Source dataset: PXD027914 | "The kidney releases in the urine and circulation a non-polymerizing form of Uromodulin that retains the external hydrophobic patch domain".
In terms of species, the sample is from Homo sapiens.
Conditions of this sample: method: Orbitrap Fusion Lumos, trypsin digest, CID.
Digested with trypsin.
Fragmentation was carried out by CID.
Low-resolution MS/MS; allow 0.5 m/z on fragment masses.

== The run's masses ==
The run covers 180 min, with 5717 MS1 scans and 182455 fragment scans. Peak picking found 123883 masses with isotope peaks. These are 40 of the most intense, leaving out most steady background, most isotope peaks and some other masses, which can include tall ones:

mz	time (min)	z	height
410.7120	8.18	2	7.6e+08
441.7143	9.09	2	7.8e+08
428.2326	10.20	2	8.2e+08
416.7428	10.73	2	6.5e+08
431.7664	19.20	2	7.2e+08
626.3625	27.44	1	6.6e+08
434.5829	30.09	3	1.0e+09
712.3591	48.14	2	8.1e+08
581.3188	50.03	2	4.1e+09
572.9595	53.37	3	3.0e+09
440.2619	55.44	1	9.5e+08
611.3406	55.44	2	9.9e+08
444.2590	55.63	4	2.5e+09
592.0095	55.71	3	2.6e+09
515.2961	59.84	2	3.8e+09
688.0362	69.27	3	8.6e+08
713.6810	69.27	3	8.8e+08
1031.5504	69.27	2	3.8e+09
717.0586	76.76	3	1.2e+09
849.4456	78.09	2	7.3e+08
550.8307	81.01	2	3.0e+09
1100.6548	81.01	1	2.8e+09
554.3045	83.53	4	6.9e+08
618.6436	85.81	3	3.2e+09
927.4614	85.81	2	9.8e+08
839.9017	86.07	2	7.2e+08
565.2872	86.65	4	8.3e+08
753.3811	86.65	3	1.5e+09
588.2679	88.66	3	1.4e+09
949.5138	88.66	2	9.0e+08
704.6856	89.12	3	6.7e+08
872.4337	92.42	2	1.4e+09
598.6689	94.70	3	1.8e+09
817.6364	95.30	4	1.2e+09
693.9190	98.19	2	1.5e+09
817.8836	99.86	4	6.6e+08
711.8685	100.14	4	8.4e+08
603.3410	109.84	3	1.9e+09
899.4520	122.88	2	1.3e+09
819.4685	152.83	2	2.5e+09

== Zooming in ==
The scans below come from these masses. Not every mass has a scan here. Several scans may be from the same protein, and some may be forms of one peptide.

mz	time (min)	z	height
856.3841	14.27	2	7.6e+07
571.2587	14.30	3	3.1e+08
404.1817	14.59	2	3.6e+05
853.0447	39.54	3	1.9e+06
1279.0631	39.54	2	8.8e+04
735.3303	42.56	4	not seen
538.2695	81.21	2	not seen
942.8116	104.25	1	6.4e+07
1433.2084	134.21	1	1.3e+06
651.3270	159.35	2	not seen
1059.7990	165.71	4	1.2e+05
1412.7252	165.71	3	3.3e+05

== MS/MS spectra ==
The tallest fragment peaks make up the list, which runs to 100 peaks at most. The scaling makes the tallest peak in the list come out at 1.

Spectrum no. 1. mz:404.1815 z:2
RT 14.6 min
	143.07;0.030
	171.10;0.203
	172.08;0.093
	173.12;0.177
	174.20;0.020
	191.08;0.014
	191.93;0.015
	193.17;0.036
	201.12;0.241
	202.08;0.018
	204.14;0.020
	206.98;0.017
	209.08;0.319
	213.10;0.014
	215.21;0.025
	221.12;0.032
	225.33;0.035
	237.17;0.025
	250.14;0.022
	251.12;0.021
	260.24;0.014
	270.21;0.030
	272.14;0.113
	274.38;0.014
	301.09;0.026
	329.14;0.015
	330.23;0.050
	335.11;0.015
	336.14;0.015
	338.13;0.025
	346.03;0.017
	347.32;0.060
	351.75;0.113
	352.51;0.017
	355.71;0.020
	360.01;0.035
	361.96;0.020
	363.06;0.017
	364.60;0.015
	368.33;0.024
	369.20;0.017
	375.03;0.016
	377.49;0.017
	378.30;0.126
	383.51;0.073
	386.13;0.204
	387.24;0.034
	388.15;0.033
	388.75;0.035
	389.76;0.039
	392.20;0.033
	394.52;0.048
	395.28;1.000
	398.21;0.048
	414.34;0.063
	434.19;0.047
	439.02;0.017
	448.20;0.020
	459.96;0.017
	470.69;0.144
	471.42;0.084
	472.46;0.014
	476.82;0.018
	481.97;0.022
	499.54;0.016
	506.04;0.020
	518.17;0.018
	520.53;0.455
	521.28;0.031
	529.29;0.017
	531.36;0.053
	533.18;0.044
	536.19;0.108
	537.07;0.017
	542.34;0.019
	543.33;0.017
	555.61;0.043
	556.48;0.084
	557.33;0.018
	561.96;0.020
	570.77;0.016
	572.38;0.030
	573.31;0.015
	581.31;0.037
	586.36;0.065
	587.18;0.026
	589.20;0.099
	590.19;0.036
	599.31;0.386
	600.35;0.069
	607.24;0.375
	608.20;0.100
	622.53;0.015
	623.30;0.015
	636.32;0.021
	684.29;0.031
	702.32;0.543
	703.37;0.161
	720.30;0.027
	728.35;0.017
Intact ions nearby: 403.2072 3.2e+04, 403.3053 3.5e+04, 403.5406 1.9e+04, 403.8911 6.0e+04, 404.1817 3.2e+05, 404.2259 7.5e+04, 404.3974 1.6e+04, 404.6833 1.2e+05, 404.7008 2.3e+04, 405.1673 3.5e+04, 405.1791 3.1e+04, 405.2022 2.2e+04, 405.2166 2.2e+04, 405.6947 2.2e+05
What each peak is:
a(2): 173.12
b(2): 201.12
y(2): 209.08
b(3): 272.14
y(3): 338.13
precursor-18(2+): 395.28
y(5): 536.19
y(5) M+1: 537.07
b(6)-18: 581.31
y(6)-18: 589.20
y(6)-18 M+1: 590.19
b(6): 599.31
b(6) M+1: 600.35
y(6): 607.24
y(6) M+1: 608.20
b(7)-18: 684.29
b(7): 702.32
b(7) M+1: 703.37
Top candidate: TVAPTECS [high, 99%]

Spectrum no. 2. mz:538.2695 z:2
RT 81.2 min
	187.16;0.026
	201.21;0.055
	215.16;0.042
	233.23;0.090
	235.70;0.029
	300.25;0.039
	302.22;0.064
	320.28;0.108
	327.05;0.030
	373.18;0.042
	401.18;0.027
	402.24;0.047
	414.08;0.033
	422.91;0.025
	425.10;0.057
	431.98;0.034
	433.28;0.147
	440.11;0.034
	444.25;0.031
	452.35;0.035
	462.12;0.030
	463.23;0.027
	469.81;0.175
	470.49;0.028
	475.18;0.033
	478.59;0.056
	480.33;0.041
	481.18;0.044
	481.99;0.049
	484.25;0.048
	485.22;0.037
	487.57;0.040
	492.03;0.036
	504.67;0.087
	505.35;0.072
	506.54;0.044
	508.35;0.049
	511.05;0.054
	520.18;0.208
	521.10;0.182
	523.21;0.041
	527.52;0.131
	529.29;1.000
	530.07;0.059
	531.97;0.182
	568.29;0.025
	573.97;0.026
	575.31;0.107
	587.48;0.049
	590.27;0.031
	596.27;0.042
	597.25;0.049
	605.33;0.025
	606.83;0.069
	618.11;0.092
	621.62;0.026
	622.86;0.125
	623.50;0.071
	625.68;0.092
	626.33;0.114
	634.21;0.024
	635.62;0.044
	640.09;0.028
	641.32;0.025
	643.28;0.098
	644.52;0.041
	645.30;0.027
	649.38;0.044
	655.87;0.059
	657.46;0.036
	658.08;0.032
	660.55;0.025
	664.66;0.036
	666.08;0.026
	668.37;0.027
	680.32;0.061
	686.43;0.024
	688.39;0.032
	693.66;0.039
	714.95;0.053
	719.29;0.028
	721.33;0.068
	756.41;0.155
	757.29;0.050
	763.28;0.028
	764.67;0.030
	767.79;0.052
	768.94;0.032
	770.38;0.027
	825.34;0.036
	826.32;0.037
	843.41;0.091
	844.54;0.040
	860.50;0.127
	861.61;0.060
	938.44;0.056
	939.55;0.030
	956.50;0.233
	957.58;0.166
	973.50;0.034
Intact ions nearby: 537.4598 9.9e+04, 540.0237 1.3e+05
What each peak is:
y(2)-18: 215.16
y(2): 233.23
y(3)-18: 302.22
y(3): 320.28
y(4): 433.28
precursor-18(2+): 529.29
y(5): 596.27
b(6): 643.28
b(7): 756.41
b(7) M+1: 757.29
y(7): 770.38
b(8): 843.41
b(8) M+1: 844.54
b(9)-18: 938.44
b(9)-18 M+1: 939.55
b(9): 956.50
b(9) M+1: 957.58
Top candidate: YAASSYLSLT [high, 99%]

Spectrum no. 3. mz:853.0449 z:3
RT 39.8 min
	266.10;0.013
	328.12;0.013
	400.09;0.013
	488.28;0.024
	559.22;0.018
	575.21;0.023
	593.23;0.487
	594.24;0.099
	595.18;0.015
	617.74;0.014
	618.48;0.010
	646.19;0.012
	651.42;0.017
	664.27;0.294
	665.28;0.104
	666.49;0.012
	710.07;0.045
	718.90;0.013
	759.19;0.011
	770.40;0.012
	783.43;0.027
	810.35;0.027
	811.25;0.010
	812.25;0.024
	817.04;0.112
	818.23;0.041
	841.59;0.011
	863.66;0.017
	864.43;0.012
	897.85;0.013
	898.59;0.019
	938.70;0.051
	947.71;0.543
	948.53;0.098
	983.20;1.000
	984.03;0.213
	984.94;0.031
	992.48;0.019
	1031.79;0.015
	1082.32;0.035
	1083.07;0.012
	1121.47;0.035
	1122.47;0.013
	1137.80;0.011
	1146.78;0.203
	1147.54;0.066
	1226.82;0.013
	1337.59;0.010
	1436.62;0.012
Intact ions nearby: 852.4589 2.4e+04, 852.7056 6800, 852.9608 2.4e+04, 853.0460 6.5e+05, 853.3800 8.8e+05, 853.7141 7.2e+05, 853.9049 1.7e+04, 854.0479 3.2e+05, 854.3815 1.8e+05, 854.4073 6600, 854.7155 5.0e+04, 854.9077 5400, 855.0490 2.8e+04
What each peak is:
y(5): 593.23
y(5) M+1: 594.24
y(6): 664.27
y(6) M+1: 665.28
b(13)-18(2+): 710.07
b(14)(2+): 783.43
b(17)-18(2+): 938.70
b(17)(2+): 947.71
b(18)(2+): 983.20
b(20)(2+): 1082.32
y(10): 1121.47
y(10) M+1: 1122.47
b(21)(2+): 1146.78
b(12): 1337.59
b(13): 1436.62
Top candidate: SYSC(cam)QVTHEGSTVEKTVAPTEC(cam)S [high, 99%]

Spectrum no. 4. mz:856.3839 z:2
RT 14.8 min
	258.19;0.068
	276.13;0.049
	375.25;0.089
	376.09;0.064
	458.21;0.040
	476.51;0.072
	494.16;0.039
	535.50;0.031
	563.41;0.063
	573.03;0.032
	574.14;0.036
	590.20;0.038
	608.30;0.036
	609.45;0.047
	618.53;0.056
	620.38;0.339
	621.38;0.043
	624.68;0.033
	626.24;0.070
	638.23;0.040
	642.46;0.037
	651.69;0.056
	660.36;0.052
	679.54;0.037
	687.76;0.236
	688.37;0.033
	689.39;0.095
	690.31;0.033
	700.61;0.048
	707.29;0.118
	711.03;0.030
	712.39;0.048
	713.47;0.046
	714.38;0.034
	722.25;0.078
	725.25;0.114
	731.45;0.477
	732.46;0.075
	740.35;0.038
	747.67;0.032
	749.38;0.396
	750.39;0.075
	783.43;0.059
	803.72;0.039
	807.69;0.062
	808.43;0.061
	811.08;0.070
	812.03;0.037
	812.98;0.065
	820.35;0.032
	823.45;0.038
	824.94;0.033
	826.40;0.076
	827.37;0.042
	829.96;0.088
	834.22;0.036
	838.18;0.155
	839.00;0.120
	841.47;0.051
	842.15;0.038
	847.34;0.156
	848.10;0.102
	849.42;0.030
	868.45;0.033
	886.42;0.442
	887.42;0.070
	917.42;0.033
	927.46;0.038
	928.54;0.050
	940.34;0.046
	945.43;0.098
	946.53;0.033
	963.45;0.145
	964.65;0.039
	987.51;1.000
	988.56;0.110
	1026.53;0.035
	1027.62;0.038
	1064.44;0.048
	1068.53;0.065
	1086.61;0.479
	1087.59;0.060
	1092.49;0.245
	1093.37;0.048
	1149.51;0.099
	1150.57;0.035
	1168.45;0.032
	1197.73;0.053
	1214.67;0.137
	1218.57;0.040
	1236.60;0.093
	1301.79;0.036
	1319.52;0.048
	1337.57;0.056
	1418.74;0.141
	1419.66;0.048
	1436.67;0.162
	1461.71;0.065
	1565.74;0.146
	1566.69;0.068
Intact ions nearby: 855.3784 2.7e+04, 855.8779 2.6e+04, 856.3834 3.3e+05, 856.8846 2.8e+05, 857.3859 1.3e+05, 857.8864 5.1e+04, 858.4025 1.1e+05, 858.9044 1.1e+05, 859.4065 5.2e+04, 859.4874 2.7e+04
Compared with scan 3, the neutral mass is about 845.36 Da lighter. Recurring here: scan 3's b(12) and b(13). Moved by the same mass: scan 3's y(10) to 276.13 (y(2) here).
What each peak is:
y(2)-18: 258.19
y(2): 276.13
y(3): 375.25
y(5): 563.41
b(5)-18: 608.30
y(6): 620.38
y(6) M+1: 621.38
b(5): 626.24
y(12)(2+): 687.76
b(6)-18: 707.29
b(6): 725.25
y(13)(2+): 731.45
y(7): 749.38
y(7) M+1: 750.39
b(7)-18: 808.43
b(7): 826.40
b(7) M+1: 827.37
precursor-18(2+): 847.34
y(8)-18: 868.45
y(8): 886.42
y(8) M+1: 887.42
b(8)-18: 945.43
b(8): 963.45
y(9): 987.51
y(9) M+1: 988.56
y(10)-18: 1068.53
y(10): 1086.61
y(10) M+1: 1087.59
b(9): 1092.49
b(9) M+1: 1093.37
b(10): 1149.51
b(10) M+1: 1150.57
y(11): 1214.67
b(11)-18: 1218.57
b(11): 1236.60
b(12)-18: 1319.52
b(12): 1337.57
b(13)-18: 1418.74
b(13): 1436.67
y(13): 1461.71
b(14): 1565.74
b(14) M+1: 1566.69
Top candidate: SYSC(cam)QVTHEGSTVEK [high, 99%]

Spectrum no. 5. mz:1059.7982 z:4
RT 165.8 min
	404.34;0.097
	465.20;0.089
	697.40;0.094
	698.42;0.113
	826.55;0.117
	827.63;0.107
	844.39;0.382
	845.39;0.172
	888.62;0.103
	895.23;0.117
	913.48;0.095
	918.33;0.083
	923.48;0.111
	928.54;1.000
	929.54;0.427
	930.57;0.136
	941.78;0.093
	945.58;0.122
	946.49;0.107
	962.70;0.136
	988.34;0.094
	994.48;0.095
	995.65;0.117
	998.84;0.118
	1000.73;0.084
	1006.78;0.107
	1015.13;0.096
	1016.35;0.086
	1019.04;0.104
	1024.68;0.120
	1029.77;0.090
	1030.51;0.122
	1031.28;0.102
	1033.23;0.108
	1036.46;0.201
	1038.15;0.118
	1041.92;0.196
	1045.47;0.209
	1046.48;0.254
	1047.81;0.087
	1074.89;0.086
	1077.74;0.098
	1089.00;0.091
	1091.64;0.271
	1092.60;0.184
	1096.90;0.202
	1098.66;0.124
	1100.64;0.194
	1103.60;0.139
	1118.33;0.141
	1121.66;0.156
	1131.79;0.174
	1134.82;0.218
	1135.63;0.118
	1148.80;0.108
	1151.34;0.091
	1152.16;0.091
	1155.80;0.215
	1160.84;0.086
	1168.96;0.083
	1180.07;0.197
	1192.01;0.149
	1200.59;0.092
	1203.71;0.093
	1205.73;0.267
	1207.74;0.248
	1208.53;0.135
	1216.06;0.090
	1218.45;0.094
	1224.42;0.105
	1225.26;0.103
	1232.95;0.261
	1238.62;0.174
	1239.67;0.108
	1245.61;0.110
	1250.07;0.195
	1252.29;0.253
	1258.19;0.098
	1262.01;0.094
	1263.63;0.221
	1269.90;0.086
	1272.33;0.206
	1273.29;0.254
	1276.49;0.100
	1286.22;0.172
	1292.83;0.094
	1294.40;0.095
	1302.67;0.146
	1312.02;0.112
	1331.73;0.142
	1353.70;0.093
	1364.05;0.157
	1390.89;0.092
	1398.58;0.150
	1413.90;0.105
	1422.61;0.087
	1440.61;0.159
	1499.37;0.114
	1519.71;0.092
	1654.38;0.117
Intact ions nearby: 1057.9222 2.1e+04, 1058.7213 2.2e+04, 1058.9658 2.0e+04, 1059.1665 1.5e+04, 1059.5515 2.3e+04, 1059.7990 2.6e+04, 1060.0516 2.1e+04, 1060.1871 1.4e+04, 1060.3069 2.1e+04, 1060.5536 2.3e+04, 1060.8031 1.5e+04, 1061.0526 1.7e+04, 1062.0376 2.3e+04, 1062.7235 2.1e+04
What each peak is:
y(3): 404.34
b(5)-18 or y(9)(2+): 465.20
b(7): 697.40
b(8): 844.39
b(8) M+1: 845.39
b(9)-18: 923.48
y(9): 928.54
y(9) M+1: 929.54
y(10): 1091.64
y(10) M+1: 1092.60
b(22)(2+): 1155.80
y(11): 1238.62
y(11) M+1: 1239.67
y(12): 1353.70
y(13): 1440.61
b(28)(2+): 1499.37
b(30)(2+): 1654.38
Top candidate: ANPTVTLFPPSSEELQANKATLVC(cam)LISDFYPGAVTVAWK with an M+1 precursor [low, 40%]; ANPTVTLFPPSSEELQAN(deam)KATLVC(cam)LISDFYPGAVTVAWK [very low, 25%]; ANPTVTLFPPSSEELQ(deam)ANKATLVC(cam)LISDFYPGAVTVAWK [very low, 10%]

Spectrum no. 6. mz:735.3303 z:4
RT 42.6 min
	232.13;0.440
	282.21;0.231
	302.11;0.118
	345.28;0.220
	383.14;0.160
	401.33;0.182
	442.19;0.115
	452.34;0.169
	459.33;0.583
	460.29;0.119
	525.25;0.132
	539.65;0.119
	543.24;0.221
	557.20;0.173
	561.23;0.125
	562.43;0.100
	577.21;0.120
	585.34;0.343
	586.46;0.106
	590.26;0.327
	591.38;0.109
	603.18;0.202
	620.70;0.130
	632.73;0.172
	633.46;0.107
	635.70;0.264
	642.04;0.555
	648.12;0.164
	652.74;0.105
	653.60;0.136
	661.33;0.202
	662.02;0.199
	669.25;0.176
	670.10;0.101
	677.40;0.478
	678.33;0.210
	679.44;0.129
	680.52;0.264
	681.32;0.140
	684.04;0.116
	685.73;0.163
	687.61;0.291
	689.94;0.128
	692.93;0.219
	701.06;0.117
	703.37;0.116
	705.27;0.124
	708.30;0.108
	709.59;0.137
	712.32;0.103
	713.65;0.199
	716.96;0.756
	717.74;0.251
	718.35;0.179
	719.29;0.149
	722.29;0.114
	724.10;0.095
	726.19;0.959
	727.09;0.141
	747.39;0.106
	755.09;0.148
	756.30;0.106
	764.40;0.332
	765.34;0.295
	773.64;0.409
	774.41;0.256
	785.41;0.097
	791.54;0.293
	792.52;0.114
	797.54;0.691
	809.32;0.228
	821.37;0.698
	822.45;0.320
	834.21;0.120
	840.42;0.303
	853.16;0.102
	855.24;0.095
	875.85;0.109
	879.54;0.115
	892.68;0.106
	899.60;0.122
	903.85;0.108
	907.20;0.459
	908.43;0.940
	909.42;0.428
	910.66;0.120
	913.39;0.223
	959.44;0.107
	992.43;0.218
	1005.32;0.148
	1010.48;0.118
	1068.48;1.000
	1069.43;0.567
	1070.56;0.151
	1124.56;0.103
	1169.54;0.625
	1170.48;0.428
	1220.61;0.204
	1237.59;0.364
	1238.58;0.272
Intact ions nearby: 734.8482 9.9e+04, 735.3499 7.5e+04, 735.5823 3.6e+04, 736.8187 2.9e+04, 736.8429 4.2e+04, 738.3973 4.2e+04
What each peak is:
b(6): 718.35
b(19)(3+): 726.19
y(9): 992.43
y(11): 1220.61
Top candidate: SHRSYSC(cam)Q(deam)VTHEGSTVEKTVAPTEC(cam)S [very low, 35%]; SHRSYSC(cam)QVTHEGSTVEKTVAPTEC(cam)S with an M+1 precursor [very low, 15%]
The extra dalton could be deamidation or an isotope peak.

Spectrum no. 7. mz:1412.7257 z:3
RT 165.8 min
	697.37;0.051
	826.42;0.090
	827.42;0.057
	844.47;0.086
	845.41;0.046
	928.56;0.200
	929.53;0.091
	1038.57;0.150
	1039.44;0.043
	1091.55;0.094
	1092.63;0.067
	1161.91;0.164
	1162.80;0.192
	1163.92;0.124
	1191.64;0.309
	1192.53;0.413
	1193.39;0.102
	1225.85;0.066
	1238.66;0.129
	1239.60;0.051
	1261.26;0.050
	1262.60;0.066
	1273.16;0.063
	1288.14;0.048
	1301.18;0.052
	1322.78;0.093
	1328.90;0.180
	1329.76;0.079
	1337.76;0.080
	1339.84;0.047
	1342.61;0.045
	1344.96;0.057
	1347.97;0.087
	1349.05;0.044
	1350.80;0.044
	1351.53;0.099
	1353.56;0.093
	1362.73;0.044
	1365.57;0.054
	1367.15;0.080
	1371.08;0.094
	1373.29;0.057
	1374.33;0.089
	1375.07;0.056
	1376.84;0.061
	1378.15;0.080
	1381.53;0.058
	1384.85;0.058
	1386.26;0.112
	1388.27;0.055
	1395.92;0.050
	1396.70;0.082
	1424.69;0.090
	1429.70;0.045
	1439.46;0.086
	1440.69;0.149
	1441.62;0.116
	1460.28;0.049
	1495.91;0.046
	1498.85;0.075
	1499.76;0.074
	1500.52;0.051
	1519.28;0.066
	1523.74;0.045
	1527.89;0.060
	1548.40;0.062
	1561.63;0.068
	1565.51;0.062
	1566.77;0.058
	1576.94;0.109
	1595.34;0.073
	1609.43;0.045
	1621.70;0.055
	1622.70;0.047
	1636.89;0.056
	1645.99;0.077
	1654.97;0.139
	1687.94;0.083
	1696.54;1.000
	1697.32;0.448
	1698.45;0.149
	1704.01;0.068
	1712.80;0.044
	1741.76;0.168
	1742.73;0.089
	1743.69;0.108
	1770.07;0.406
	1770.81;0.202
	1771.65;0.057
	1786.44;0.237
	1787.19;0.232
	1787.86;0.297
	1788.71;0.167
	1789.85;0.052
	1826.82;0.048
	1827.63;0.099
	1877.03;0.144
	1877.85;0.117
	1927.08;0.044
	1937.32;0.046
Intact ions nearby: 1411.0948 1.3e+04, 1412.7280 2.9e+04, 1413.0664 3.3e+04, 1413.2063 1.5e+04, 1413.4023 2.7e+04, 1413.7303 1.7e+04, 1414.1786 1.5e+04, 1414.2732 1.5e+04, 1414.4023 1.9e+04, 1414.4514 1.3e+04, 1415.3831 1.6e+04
What each peak is:
y(9): 928.56
y(9) M+1: 929.53
y(10): 1091.55
y(10) M+1: 1092.63
y(11): 1238.66
y(11) M+1: 1239.60
y(23)(2+): 1262.60
b(13): 1342.61
y(12): 1353.56
y(25)-18(2+): 1374.33
y(13): 1440.69
y(13) M+1: 1441.62
b(15)-18: 1566.77
b(30)(2+): 1654.97
y(31)(2+): 1696.54
b(16): 1712.80
y(32)(2+): 1770.07
y(34)(2+): 1877.03
Top candidate: AN(deam)PTVTLFPPSSEELQANKATLVC(cam)LISDFYPGAVTVAWK [very low, 30%]; ANPTVTLFPPSSEELQ(deam)ANKATLVC(cam)LISDFYPGAVTVAWK [very low, 30%]; ANPTVTLFPPSSEELQANKATLVC(cam)LISDFYPGAVTVAWK with an M+1 precursor [very low, 15%]; ANPTVTLFPPSSEELQAN(deam)KATLVC(cam)LISDFYPGAVTVAWK [very low, 5%]

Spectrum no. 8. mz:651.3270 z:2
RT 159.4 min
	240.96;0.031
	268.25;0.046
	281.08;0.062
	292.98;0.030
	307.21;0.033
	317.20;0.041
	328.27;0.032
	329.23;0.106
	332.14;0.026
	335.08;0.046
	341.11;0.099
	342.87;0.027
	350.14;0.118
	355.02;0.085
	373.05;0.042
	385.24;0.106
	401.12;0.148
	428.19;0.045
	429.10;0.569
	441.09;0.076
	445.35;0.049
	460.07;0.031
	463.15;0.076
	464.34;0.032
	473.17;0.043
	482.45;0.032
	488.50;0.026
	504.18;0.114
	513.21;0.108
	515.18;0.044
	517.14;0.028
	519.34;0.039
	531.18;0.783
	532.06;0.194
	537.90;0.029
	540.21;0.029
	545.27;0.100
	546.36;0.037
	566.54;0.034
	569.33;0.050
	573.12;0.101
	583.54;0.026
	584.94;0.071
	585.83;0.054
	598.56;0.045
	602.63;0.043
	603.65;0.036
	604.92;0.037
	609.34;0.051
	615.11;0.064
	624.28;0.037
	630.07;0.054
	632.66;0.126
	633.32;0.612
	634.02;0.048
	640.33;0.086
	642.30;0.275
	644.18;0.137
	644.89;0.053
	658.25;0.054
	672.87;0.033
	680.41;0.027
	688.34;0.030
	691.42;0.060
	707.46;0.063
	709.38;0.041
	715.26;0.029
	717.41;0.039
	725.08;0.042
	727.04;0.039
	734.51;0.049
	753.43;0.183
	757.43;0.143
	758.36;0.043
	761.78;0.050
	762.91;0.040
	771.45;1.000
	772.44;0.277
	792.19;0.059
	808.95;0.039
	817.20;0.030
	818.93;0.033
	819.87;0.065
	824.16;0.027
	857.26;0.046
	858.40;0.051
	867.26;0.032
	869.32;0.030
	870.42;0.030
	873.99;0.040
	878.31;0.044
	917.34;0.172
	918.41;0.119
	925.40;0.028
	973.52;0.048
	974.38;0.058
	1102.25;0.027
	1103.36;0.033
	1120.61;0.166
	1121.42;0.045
What each peak is:
b(3)-18: 268.25
y(2): 329.23
b(4): 385.24
y(4)-18: 513.21
y(4): 531.18
y(4) M+1: 532.06
b(5): 545.27
b(5) M+1: 546.36
b(6)-18: 640.33
precursor-18(2+): 642.30
y(5): 644.18
b(7)-18: 753.43
y(6): 757.43
y(6) M+1: 758.36
b(7): 771.45
b(7) M+1: 772.44
b(8): 858.40
y(7): 917.34
y(7) M+1: 918.41
b(9): 973.52
b(10): 1120.61
b(10) M+1: 1121.42
Top candidate: ATLVC(cam)LISDFY [high, 99%]

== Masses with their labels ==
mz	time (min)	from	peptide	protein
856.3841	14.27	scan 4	SYSC(cam)QVTHEGSTVEK	Immunoglobulin lambda-1 light chain (P0DOX8) (or a close relative)
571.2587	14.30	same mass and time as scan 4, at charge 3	SYSC(cam)QVTHEGSTVEK	Immunoglobulin lambda-1 light chain (P0DOX8) (or a close relative)
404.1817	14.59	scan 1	TVAPTECS	Immunoglobulin lambda-1 light chain (P0DOX8) (or a close relative)
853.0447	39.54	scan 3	SYSC(cam)QVTHEGSTVEKTVAPTEC(cam)S	Immunoglobulin lambda-1 light chain (P0DOX8) (or a close relative)
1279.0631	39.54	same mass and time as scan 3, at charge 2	SYSC(cam)QVTHEGSTVEKTVAPTEC(cam)S	Immunoglobulin lambda-1 light chain (P0DOX8) (or a close relative)
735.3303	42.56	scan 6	SHRSYSC(cam)Q(deam)VTHEGSTVEKTVAPTEC(cam)S (only a guess)	Immunoglobulin lambda-1 light chain (P0DOX8) (or a close relative), if the peptide is right
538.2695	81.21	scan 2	YAASSYLSLT	Immunoglobulin lambda-1 light chain (P0DOX8) (or a close relative)
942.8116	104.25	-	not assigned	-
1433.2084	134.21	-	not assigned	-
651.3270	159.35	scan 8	ATLVC(cam)LISDFY	Immunoglobulin lambda-1 light chain (P0DOX8) (or a close relative)
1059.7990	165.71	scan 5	ANPTVTLFPPSSEELQANKATLVC(cam)LISDFYPGAVTVAWK with an M+1 precursor (only a guess)	Immunoglobulin lambda-1 light chain (P0DOX8) (or a close relative), if the peptide is right
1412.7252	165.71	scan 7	AN(deam)PTVTLFPPSSEELQANKATLVC(cam)LISDFYPGAVTVAWK (only a guess)	Immunoglobulin lambda-1 light chain (P0DOX8) (or a close relative), if the peptide is right

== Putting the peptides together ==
- Scans 1, 2, 3, 4 and 8: 5 peptides of Immunoglobulin lambda-1 light chain (P0DOX8). These scans cover residues 134-144, 176-185 and 194-216 of its 216 residues. Each could also come from a close relative. Scans 5, 6 and 7 may belong here too.